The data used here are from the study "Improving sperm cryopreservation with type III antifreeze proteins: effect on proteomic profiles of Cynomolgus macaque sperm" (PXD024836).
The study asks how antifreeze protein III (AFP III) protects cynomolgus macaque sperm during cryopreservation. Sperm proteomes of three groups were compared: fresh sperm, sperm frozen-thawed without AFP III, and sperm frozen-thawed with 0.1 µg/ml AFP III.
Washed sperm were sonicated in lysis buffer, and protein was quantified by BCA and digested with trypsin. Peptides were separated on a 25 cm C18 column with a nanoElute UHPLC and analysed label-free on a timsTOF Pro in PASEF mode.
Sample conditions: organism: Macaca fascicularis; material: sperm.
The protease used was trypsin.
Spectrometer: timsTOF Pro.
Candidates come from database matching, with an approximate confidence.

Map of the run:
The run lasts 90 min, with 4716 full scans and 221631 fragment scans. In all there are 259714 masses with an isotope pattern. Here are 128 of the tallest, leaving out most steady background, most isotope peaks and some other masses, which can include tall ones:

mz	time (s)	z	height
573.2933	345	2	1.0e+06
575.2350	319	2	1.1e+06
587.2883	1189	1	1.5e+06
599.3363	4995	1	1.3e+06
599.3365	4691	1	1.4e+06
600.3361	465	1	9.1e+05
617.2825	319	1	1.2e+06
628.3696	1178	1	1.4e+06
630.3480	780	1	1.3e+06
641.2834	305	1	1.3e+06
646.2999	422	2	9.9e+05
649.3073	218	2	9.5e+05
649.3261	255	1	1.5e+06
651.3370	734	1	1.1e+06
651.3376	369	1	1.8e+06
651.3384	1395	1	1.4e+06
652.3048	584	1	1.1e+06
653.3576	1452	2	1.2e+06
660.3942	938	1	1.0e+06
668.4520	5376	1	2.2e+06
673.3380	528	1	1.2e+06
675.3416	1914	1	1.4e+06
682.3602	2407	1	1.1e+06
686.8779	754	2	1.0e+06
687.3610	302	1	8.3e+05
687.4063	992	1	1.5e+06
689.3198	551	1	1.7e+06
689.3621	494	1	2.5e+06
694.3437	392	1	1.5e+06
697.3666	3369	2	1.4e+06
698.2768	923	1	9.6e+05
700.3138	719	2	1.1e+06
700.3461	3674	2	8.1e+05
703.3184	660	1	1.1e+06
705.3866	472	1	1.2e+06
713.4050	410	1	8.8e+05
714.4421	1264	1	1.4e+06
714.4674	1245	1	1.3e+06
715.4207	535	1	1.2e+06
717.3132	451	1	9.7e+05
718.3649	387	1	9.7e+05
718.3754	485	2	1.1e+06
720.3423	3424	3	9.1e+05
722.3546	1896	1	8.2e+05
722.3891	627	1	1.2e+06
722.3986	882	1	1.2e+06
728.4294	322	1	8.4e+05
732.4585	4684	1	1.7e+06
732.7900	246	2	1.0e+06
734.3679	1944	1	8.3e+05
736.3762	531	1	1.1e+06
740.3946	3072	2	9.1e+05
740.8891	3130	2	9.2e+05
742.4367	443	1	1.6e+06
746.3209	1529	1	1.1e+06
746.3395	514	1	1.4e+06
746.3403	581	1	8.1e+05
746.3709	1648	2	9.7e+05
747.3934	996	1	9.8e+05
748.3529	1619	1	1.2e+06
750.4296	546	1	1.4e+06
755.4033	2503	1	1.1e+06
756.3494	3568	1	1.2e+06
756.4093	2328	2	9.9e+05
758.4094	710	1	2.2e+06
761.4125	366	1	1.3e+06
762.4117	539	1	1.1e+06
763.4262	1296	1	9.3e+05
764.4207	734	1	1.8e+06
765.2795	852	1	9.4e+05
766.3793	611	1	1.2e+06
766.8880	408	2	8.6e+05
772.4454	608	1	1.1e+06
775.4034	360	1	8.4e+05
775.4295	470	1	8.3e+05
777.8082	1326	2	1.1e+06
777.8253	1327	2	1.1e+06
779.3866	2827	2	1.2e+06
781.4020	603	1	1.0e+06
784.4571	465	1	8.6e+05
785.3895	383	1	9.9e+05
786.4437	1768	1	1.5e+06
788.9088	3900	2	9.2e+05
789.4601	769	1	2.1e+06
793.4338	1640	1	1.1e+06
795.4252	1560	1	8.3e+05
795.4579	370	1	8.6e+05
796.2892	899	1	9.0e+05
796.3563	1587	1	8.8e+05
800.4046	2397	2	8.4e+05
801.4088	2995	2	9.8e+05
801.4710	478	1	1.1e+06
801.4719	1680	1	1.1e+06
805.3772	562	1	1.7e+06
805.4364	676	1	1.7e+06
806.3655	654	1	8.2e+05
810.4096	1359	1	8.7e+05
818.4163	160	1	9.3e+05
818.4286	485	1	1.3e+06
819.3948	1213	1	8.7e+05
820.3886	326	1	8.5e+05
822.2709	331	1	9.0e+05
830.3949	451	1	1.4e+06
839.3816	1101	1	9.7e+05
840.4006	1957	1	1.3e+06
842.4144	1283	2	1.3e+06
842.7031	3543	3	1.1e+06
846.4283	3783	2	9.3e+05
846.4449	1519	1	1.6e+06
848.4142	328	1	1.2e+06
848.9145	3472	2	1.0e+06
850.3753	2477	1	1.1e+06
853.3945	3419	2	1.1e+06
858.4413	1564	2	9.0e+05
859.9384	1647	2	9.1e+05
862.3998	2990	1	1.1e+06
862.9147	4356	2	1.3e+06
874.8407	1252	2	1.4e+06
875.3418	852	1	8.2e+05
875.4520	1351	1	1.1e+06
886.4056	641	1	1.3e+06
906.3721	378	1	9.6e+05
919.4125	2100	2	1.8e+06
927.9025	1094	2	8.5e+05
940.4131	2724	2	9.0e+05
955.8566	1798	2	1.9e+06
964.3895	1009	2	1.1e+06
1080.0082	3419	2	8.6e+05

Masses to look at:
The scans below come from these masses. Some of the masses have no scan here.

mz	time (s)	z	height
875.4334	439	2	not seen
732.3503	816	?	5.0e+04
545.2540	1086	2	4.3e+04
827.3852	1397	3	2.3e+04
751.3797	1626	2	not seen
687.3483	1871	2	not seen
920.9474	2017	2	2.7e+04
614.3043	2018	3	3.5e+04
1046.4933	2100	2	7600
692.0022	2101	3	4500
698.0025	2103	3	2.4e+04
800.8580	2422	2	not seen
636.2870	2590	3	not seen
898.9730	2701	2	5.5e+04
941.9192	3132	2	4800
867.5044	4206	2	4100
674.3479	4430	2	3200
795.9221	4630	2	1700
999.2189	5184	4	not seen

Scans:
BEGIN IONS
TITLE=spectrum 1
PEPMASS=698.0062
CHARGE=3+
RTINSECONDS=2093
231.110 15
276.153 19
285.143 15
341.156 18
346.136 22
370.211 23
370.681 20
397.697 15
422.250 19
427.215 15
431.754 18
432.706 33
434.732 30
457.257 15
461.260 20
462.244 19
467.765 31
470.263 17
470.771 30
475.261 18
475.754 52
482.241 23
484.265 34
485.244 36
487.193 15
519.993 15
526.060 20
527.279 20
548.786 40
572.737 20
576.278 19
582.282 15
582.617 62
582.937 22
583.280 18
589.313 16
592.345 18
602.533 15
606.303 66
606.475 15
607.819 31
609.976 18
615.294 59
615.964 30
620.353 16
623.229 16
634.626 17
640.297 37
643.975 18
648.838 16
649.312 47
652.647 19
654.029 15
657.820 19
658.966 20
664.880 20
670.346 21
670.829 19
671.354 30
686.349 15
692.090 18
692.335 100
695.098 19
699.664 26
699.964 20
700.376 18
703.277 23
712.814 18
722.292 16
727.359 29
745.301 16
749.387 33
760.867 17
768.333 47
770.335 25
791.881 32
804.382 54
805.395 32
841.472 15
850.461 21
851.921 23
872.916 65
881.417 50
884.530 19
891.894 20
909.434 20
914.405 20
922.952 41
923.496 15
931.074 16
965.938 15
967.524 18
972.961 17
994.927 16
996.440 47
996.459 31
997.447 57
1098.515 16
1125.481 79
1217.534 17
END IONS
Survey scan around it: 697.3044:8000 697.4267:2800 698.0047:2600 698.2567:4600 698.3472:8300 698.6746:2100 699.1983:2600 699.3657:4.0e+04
Interpreted peaks: 692.34 (parent-NH3+++), 1125.48 (y9), 606.30 (b11++), 872.92 (y15++), 997.45 (y8 M+1), 804.38 (y14++), 475.75 (b9-NH3++), 881.42 (y7), 996.44 (y8), 768.33 (y6), 548.79 (b10++), 485.24 (b4), 484.27 (b9++), 791.88 (b14++), 434.73 (b8++), 727.36 (b13++), 276.15 (y2), 967.52 (b9), 475.26 (b9-H2O++), 972.96 (y17++), 231.11 (b2-H2O), 427.22 (internal-PTVE)
Best hit: FTVHGKPTVEDLEEFSEK [99%]

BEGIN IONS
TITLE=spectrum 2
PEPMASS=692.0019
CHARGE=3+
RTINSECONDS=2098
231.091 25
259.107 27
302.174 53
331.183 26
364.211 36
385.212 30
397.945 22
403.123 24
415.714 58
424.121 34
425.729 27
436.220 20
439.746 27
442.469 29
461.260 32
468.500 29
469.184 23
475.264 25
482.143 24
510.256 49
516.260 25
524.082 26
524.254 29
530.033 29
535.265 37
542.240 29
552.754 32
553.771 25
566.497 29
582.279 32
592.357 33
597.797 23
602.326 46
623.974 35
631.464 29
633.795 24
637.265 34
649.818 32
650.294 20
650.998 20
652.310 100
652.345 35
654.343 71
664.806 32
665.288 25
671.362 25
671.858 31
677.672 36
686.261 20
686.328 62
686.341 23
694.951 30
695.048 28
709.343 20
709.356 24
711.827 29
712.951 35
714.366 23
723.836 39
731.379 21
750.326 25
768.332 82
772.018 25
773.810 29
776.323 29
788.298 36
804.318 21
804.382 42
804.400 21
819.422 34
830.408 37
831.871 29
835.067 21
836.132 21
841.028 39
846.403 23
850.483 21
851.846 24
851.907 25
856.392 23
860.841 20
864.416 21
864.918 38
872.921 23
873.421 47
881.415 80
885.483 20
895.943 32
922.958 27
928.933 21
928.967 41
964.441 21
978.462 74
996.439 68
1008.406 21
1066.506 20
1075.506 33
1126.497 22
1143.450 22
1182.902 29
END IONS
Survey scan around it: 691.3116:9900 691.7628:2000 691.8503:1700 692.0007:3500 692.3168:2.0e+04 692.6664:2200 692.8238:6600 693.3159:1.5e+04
Relative to scan 1, the neutral mass is about 18.01 Da lighter. Shared peaks include scan 1's y6, y7, y8, y14++ and y15++. Shifted by that mass, divided by the ion's charge: that scan's b8++ to 425.73, b9++ to 475.26.
Interpreted peaks: 768.33 (y6), 881.42 (y7), 996.44 (y8), 686.33 (parent-NH3+++), 510.26 (y4), 864.92 (y15-NH3++ M+1), 652.35 (b6), 582.28 (y15+++), 524.25 (b5), 711.83 (y12++), 425.73 (b8++), 750.33 (y6-H2O), 475.26 (b9++), 709.36 (b13-H2O++), 872.92 (y15++), 864.42 (y15-NH3++), 731.38 (b7-H2O), 804.40 (y14++), 964.44 (b17++)
Best hit: FT[Dehydrated]VHGKPTVEDLEEFSEK [85%]

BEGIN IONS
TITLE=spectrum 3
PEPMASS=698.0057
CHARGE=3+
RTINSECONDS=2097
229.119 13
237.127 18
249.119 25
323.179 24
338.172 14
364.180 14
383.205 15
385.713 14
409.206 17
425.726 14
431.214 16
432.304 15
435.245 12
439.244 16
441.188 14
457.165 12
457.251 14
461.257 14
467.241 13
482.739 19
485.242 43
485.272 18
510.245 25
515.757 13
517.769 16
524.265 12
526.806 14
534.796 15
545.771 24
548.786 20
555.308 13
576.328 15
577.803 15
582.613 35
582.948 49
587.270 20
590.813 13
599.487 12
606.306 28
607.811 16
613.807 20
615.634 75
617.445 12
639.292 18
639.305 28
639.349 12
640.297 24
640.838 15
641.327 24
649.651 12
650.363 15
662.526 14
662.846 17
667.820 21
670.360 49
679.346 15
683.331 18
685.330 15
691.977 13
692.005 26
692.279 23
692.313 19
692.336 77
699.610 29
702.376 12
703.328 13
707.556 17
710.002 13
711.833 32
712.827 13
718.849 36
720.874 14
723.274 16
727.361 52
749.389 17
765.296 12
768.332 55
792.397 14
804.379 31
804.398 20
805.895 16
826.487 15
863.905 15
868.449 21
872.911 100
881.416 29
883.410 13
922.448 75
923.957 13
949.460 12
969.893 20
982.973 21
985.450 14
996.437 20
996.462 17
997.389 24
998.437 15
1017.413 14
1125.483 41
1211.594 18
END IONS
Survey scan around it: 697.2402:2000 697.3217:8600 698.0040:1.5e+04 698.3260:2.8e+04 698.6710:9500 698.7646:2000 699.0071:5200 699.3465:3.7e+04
Same precursor as scan 1 and at about the same time. The peaks in common include that scan's b11++, b13++, y6, y7, y8, y9, y14++ and y15++.
Interpreted peaks: 872.91 (y15++), 692.34 (parent-NH3+++), 922.45 (y16++), 768.33 (y6), 727.36 (b13++), 670.36 (b6), 485.24 (b4), 1125.48 (y9), 718.85 (b13-NH3++), 711.83 (y12++), 804.38 (y14++), 881.42 (y7), 606.31 (b11++), 692.01 (parent-H2O+++), 510.25 (y4), 249.12 (b2), 323.18 (internal-HGK), 868.45 (b8), 996.44 (y8), 548.79 (b10++), 1211.59 (b11), 639.29 (y5), 662.85 (b12++), 863.91 (y15-H2O++), 425.73 (b8-H2O++), 457.25 (a4), 467.24 (b4-H2O)
Best hit: FTVHGKPTVEDLEEFSEK [99%]

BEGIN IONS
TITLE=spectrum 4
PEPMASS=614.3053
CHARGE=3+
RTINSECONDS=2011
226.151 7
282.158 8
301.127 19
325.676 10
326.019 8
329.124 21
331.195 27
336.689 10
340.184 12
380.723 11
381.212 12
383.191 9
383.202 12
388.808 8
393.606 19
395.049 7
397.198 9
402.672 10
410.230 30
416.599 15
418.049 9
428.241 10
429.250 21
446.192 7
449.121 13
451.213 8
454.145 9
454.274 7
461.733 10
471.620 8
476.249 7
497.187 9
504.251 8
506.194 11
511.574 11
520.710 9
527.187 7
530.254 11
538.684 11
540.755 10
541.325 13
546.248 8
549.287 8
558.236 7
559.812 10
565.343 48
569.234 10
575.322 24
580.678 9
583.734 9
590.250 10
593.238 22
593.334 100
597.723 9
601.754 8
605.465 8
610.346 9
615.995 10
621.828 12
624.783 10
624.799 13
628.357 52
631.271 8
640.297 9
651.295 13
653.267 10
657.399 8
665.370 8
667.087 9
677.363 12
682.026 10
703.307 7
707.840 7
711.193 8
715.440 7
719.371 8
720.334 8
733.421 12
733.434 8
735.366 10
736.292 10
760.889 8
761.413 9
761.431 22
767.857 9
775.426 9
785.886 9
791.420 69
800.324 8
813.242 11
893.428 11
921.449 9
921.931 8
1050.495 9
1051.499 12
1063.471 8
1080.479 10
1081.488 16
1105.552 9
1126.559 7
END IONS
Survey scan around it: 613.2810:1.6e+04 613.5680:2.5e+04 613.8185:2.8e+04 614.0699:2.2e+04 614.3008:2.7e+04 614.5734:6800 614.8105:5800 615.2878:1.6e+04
Interpreted peaks: 593.33 (b5), 791.42 (y7), 628.36 (y6), 565.34 (a5), 410.23 (y4-H2O), 331.20 (y3), 575.32 (b5-H2O), 761.43 (b7), 329.12 (internal-PAC[Carbamidomethyl]), 624.80 (y11++), 541.33 (y5), 383.20 (b3), 381.21 (b7++), 1051.50 (b9 M+1), 336.69 (b6-H2O++), 1080.48 (y9), 428.24 (y4), 540.76 (y9++), 921.45 (b8), 1050.50 (b9), 610.35 (y6-H2O), 1063.47 (y9-NH3), 733.43 (a7), 226.15 (y2-H2O)
Best hit: ERPPLPAC[Carbamidomethyl]EYSLPSPK [99%]

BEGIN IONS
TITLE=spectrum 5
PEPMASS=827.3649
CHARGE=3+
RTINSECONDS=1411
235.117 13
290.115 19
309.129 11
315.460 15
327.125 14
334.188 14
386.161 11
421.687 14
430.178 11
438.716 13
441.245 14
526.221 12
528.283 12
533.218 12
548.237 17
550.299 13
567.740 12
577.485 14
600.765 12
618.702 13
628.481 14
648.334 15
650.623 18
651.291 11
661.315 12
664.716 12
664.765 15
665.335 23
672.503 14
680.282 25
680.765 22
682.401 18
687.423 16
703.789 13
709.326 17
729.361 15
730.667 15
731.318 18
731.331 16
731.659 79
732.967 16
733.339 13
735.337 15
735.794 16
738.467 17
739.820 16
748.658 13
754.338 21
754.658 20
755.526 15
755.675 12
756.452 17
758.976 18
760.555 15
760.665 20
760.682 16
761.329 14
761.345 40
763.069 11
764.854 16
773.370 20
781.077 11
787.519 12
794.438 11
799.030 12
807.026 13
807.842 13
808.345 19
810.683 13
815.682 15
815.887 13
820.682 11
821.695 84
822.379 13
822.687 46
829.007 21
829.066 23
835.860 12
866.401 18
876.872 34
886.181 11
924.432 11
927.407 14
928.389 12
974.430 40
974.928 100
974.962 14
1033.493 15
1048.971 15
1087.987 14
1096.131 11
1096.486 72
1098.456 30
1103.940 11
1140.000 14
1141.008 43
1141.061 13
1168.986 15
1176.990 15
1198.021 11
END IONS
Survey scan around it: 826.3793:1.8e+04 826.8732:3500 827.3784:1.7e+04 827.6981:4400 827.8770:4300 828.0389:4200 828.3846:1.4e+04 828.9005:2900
Interpreted peaks: 821.70 (parent-NH3+++), 1096.49 (y19++), 974.43 (y17++), 680.28 (y11++), 754.34 (b14++), 808.35 (y14++ M+1), 866.40 (b8), 731.33 (y19+++), 729.36 (b7), 1087.99 (y19-NH3++), 1140.00 (y20++), 807.84 (y14++), 386.16 (b4)
Best hit: SNSPFPVHPGTPEC[Carbamidomethyl]C[Carbamidomethyl]THEGLEK [55%]

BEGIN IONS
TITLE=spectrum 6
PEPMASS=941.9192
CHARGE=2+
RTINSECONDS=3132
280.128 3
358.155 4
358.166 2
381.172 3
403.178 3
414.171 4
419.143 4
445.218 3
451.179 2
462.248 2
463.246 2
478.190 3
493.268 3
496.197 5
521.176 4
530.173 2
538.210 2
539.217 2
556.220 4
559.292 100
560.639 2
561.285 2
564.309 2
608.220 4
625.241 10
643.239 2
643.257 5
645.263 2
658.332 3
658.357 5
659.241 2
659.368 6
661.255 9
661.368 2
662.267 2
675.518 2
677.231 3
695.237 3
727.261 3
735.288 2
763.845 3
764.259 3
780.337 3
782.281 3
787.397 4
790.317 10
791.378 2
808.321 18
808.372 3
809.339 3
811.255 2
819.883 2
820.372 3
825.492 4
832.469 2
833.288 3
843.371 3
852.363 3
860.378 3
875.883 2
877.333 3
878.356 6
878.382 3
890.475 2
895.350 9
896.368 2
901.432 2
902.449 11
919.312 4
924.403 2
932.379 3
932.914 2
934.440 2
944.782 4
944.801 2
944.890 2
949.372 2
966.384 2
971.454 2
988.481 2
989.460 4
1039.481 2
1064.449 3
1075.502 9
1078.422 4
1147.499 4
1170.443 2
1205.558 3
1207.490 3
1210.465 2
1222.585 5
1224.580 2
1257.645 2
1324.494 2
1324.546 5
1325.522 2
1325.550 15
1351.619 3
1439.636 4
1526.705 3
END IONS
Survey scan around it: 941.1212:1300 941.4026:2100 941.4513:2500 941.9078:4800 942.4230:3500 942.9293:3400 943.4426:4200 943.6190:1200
Interpreted peaks: 559.29 (y4), 808.32 (b7), 790.32 (b7-H2O), 895.35 (b8), 1075.50 (y9), 661.26 (b6), 658.36 (y5), 1222.59 (y10), 1324.55 (b12), 643.26 (b6-H2O), 1078.42 (b10-H2O), 787.40 (y6), 780.34 (a7), 877.33 (b8-H2O), 1351.62 (y11), 1205.56 (y10-NH3), 403.18 (internal-DLSS), 445.22 (y3-NH3), 1207.49 (b11-H2O), 358.17 (b3), 988.48 (y8), 451.18 (internal-SSEF), 819.88 (y14++), 901.43 (y7), 932.91 (parent-H2O++), 971.45 (y8-NH3), 462.25 (y3)
Best hit: EDLSSEFSSNEVPWTR [99%]

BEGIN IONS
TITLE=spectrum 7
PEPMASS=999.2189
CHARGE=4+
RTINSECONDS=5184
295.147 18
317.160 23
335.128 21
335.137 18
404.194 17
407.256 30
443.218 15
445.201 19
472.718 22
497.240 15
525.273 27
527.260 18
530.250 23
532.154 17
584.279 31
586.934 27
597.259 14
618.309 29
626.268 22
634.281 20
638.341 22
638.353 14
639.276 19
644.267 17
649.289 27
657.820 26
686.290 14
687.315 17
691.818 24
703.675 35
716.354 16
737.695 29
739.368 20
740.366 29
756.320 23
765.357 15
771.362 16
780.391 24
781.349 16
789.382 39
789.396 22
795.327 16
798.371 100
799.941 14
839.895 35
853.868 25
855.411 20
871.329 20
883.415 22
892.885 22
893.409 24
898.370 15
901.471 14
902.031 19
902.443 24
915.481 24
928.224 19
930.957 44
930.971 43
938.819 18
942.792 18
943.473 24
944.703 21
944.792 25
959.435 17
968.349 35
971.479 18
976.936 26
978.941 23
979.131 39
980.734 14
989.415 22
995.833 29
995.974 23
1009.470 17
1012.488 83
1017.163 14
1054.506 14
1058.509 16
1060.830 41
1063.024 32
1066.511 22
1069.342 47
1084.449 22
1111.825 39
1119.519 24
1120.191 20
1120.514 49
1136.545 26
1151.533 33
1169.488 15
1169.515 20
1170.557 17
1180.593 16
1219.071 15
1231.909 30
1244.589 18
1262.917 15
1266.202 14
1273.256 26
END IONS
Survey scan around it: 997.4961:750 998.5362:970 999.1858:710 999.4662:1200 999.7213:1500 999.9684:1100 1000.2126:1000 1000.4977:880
Interpreted peaks: none made
Best hit: none found

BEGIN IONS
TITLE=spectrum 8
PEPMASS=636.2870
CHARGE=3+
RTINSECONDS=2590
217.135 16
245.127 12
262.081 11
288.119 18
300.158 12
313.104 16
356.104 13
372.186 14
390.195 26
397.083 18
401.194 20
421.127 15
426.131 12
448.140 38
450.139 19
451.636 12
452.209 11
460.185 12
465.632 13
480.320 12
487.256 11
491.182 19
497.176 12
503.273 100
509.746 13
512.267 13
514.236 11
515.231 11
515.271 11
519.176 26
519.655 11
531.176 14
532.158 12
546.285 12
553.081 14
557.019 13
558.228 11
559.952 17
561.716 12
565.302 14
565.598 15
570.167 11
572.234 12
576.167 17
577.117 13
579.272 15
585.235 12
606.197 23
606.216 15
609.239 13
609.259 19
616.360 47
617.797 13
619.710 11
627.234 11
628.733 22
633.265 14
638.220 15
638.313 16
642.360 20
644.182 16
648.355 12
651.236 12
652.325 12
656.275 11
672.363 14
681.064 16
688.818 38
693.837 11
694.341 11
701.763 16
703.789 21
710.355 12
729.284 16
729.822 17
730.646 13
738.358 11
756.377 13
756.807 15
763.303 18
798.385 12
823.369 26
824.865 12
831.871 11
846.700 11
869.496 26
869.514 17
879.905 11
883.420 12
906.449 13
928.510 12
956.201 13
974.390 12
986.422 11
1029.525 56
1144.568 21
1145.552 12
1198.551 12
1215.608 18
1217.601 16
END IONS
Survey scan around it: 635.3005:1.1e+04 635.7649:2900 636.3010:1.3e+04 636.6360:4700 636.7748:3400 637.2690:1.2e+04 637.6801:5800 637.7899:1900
Interpreted peaks: 503.27 (y4), 1029.53 (y9), 616.36 (y5), 390.20 (y3), 823.37 (y15-NH3++), 1144.57 (y10), 1215.61 (y11), 288.12 (internal-GET), 763.30 (b7), 729.82 (y13-H2O++), 869.51 (y8), 217.14 (a2), 372.19 (y3-H2O), 245.13 (b2), 1198.55 (y11-NH3), 514.24 (b5-H2O), 515.27 (y9++), 831.87 (y15++), 879.91 (y16-NH3++)
Best hit: MLGETC[Carbamidomethyl]ADC[Carbamidomethyl]GT[Dehydrated]ILLQDK [85%]

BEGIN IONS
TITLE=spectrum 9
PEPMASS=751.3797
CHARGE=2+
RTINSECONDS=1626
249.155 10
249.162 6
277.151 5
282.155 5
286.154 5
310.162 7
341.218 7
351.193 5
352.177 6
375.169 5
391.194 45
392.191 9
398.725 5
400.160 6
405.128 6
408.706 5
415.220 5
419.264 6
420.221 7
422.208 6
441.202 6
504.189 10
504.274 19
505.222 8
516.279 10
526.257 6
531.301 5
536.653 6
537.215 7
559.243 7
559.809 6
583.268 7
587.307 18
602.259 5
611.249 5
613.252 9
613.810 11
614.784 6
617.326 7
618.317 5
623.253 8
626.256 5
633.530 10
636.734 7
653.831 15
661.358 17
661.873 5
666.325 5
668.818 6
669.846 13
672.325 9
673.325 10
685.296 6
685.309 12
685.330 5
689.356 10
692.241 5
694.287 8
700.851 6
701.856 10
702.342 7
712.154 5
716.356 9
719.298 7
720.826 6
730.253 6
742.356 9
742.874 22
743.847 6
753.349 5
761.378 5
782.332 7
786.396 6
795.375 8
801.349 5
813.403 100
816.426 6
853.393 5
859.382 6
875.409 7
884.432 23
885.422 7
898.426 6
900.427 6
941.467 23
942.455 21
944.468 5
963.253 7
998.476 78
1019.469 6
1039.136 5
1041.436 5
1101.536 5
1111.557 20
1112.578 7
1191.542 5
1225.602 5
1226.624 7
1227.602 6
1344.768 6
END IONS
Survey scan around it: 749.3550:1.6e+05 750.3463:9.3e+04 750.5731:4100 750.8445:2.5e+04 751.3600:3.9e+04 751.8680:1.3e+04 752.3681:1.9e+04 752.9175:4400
Interpreted peaks: 813.40 (y9), 998.48 (y12), 391.19 (b3), 884.43 (y10), 941.47 (y11), 742.87 (parent-NH3++), 1111.56 (y13), 504.27 (b4), 587.31 (y7), 661.36 (a7), 669.85 (y15++), 249.16 (a2), 689.36 (b7), 716.36 (y8), 672.33 (b7-NH3), 898.43 (b9-NH3), 786.40 (b8), 277.15 (b2), 1225.60 (y14), 618.32 (b6), 415.22 (y5-H2O)
Best hit: YLNLGGAPEGPAGTGK [99%]

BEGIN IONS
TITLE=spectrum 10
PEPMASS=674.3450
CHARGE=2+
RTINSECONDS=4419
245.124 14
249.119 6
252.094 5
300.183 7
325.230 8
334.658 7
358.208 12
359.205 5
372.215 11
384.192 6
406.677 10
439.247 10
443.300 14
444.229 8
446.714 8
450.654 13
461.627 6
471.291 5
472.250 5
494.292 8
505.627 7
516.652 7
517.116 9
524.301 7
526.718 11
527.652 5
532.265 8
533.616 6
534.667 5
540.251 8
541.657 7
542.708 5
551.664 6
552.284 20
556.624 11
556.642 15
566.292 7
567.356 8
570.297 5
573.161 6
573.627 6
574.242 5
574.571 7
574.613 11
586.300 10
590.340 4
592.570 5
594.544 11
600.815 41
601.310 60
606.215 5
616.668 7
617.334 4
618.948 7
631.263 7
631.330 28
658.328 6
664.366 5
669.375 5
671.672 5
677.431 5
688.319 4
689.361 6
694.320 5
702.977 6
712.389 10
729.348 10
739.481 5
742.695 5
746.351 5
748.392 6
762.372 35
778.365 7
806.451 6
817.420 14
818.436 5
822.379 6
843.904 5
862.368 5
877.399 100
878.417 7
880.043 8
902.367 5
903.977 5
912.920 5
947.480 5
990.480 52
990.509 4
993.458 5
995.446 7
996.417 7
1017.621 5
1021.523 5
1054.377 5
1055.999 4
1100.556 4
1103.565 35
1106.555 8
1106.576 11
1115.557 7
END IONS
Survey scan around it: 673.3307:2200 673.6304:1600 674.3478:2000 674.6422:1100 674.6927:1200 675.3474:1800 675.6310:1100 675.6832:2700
Interpreted peaks: 877.40 (y7), 990.48 (y8), 600.82 (y10++), 762.37 (y6), 1103.57 (y9), 631.33 (y5), 552.28 (y9++), 245.12 (b2), 358.21 (b3), 439.25 (internal-PLLD), 532.27 (y4), 471.29 (b4)
Best hit: FPLLDMVDLER [99%]

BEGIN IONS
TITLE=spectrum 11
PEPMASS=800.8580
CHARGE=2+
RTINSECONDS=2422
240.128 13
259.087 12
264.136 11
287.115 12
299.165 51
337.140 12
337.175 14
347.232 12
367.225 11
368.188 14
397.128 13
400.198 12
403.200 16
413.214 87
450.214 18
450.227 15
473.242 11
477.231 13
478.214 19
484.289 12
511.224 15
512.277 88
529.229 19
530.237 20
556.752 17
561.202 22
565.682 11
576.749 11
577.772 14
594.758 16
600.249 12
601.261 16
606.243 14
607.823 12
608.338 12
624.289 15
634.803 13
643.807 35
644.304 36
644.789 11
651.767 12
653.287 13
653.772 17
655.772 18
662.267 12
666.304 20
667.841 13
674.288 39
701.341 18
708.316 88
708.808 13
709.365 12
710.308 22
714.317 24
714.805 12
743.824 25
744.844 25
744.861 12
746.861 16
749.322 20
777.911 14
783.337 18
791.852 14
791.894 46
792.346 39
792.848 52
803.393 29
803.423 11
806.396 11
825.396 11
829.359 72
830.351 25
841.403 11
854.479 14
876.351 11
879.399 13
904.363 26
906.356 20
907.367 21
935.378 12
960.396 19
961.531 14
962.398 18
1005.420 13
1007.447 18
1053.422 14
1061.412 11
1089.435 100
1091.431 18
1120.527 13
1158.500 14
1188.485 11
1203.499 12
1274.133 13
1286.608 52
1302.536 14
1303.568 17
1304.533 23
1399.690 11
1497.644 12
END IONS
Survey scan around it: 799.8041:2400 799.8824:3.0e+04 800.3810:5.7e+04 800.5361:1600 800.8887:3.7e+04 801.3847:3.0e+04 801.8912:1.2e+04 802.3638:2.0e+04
Interpreted peaks: 1089.44 (y8), 708.32 (y11++), 512.28 (b5), 413.21 (b4), 829.36 (y6), 792.85 (parent-NH3++ M+1), 299.17 (b3), 792.35 (parent-NH3++), 743.82 (y12++), 714.32 (b12-H2O++), 666.30 (y5), 529.23 (y4), 960.40 (y7), 594.76 (y9++), 601.26 (b10++), 511.22 (y4-H2O), 624.29 (b6-NH3), 1302.54 (y10), 791.85 (parent-H2O++), 400.20 (y3), 651.77 (y10++), 714.81 (b12-NH3++), 287.12 (y2), 1188.49 (y9)
Best hit: NALNVEMYHEIMH [99%]

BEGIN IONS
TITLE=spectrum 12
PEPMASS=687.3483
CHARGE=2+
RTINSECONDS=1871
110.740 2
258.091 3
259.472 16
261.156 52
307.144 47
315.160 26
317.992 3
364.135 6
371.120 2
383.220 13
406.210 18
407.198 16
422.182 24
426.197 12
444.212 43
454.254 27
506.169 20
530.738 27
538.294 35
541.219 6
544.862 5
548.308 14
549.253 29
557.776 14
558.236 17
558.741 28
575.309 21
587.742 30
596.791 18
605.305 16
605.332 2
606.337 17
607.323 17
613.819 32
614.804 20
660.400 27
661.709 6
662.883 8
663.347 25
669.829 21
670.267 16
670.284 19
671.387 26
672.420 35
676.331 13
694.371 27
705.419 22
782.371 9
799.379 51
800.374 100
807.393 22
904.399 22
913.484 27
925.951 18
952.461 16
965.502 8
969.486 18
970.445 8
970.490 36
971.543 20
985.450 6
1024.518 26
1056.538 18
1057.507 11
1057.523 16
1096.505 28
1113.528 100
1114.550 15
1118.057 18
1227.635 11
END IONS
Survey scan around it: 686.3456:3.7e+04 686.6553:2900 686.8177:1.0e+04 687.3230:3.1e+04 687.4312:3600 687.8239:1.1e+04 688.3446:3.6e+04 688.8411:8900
Interpreted peaks: 1113.53 (y10), 261.16 (b2), 799.38 (y6), 307.14 (y2), 444.21 (b5-H2O), 613.82 (y11++), 1096.51 (y10-NH3), 575.31 (b6), 1056.54 (y9), 969.49 (y8), 558.24 (y4), 952.46 (y8-NH3), 605.31 (b11-H2O++), 782.37 (y6-NH3), 541.22 (y4-NH3)
Best hit: FLGSGLLQHNC[Carbamidomethyl]K [99%]

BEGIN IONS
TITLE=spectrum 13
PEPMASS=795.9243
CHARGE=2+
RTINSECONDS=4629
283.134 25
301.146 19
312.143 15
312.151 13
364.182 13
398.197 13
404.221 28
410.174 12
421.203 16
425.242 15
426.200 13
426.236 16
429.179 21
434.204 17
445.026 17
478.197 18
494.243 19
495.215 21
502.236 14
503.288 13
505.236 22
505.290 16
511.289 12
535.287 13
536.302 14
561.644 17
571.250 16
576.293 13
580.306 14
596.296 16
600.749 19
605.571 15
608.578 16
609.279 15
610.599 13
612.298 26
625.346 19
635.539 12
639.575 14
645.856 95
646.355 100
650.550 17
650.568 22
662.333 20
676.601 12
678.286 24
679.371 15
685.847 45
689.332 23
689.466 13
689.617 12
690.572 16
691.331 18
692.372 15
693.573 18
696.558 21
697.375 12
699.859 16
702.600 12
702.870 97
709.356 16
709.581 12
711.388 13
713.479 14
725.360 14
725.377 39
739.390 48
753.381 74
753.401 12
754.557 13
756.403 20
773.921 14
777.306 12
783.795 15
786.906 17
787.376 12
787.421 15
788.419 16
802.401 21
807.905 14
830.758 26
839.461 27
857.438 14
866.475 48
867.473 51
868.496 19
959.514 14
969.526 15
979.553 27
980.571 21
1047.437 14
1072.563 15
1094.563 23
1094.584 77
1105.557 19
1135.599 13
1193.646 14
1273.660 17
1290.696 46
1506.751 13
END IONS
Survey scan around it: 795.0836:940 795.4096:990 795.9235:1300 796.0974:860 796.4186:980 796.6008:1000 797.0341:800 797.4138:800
Interpreted peaks: 646.36 (y11++ M+1), 702.87 (y12++), 645.86 (y11++), 1094.58 (y9), 867.47 (y7 M+1), 866.48 (y7), 1290.70 (y11), 725.38 (b7), 404.22 (y3), 979.55 (y8), 612.30 (b6), 283.13 (b3-H2O), 625.35 (internal-PVDILS), 301.15 (b3), 1273.66 (y11-NH3), 786.91 (parent-H2O++), 421.20 (internal-SYVA), 787.42 (parent-NH3++), 1193.65 (y10), 312.15 (internal-PVD), 503.29 (y4), 398.20 (b4), 364.18 (internal-LSY), 753.40 (y6)
Best hit: VSNPVDILSYVAWK [99%]

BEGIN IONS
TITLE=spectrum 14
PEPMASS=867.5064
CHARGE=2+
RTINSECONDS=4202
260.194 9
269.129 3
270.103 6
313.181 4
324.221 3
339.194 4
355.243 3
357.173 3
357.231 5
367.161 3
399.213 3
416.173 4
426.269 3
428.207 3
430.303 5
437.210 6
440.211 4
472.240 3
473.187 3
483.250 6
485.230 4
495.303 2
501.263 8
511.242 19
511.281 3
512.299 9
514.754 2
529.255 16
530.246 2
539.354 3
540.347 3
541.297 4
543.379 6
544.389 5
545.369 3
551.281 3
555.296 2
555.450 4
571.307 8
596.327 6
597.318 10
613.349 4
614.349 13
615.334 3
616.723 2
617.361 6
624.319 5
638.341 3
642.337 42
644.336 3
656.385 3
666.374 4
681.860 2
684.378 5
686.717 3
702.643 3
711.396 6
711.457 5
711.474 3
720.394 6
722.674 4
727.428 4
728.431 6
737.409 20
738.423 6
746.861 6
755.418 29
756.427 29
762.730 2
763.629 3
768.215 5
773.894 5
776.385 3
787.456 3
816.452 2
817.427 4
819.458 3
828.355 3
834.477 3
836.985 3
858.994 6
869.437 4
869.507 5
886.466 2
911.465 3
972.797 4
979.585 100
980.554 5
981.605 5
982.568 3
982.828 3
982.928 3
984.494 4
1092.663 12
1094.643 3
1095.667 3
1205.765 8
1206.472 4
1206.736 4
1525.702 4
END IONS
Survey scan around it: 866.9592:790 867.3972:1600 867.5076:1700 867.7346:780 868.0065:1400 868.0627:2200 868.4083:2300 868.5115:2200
Interpreted peaks: 979.59 (y10), 642.34 (b7), 755.42 (b8), 737.41 (b8-H2O), 511.24 (b6-H2O), 529.26 (b6), 614.35 (a7), 1092.66 (y11), 260.19 (y2), 501.26 (a6), 1205.77 (y12), 437.21 (internal-PGNPA), 543.38 (y5), 858.99 (parent-NH3++), 430.30 (y4), 624.32 (b7-H2O), 416.17 (b5), 727.43 (a8), 787.46 (y16-H2O++), 711.47 (y7)
Best hit: AATDGLLLPGNPAIGILK [90%]

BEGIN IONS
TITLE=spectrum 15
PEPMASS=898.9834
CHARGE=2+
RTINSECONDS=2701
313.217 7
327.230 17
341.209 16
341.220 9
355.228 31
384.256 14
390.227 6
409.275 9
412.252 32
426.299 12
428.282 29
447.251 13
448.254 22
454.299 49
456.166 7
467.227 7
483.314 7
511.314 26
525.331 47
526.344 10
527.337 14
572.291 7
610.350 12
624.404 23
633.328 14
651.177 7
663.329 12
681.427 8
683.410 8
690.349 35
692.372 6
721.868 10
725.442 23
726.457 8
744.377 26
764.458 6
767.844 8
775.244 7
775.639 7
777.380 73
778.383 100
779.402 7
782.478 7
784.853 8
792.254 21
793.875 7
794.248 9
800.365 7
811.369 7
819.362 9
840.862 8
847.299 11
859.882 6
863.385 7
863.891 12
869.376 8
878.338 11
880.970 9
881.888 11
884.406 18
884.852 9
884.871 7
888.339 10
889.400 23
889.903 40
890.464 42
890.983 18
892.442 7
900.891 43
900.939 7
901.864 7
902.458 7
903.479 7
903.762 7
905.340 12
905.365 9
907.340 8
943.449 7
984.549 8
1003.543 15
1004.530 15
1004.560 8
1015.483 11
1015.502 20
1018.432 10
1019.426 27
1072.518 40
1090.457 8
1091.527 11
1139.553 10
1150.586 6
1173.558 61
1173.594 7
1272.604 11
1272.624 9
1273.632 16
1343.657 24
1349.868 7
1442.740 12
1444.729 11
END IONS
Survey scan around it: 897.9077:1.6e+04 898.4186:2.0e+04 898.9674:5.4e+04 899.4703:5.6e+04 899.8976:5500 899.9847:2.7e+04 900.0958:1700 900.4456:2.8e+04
Interpreted peaks: 1173.56 (y12), 454.30 (b5), 525.33 (b6), 890.46 (parent-NH3++), 1072.52 (y11), 355.23 (b4), 428.28 (y4), 744.38 (y7), 1343.66 (y14), 725.44 (b8), 624.40 (b7), 1015.50 (y10), 426.30 (a5), 1442.74 (y15), 663.33 (y14-H2O++), 721.87 (y15++), 1272.62 (y13), 313.22 (y3-H2O), 782.48 (b9), 764.46 (b9-H2O), 1150.59 (b13-NH3)
Best hit: LGAIVAVTGDGVNDSPALK [90%]

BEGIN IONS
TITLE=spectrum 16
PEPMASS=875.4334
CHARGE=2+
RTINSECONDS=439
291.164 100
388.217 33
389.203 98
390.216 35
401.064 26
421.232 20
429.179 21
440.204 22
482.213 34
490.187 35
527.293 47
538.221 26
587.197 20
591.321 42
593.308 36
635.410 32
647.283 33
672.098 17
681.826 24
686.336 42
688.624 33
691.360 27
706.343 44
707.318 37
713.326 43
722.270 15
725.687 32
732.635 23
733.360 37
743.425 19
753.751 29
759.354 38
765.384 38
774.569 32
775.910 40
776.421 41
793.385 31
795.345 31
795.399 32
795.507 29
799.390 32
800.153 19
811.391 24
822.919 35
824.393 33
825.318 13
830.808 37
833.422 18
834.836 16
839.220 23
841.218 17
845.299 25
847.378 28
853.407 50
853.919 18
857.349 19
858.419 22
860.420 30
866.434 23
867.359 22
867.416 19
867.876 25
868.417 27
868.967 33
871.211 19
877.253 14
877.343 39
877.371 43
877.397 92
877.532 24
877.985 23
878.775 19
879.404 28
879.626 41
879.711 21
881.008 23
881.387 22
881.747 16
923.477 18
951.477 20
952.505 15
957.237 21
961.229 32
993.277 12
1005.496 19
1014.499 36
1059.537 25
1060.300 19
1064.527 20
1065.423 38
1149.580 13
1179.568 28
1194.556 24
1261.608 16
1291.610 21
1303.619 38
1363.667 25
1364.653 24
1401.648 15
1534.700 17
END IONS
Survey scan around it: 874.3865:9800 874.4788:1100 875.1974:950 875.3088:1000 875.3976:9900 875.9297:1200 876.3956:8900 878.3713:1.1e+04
Interpreted peaks: 291.16 (y3), 853.41 (y9-NH3), 686.34 (b6), 765.38 (b7-H2O), 388.22 (y4), 799.39 (y8), 793.39 (b16-H2O++), 681.83 (b13++), 866.43 (parent-H2O++), 1291.61 (b12), 951.48 (b9), 1064.53 (y11)
Best hit: TTTPERPPAPENAPGSK [90%]

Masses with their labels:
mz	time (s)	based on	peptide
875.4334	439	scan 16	TTTPERPPAPENAPGSK
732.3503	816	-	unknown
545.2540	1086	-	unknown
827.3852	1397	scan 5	SNSPFPVHPGTPEC[Carbamidomethyl]C[Carbamidomethyl]THEGLEK (uncertain)
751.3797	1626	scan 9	YLNLGGAPEGPAGTGK
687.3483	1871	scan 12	FLGSGLLQHNC[Carbamidomethyl]K
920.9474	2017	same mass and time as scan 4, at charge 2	ERPPLPAC[Carbamidomethyl]EYSLPSPK
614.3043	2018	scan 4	ERPPLPAC[Carbamidomethyl]EYSLPSPK
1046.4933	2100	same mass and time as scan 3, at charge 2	FTVHGKPTVEDLEEFSEK
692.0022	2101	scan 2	FT[Dehydrated]VHGKPTVEDLEEFSEK
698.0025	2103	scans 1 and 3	FTVHGKPTVEDLEEFSEK
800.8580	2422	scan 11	NALNVEMYHEIMH
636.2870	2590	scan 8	MLGETC[Carbamidomethyl]ADC[Carbamidomethyl]GT[Dehydrated]ILLQDK
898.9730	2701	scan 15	LGAIVAVTGDGVNDSPALK
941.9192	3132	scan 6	EDLSSEFSSNEVPWTR
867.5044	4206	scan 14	AATDGLLLPGNPAIGILK
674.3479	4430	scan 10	FPLLDMVDLER
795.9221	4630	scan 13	VSNPVDILSYVAWK
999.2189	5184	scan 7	unknown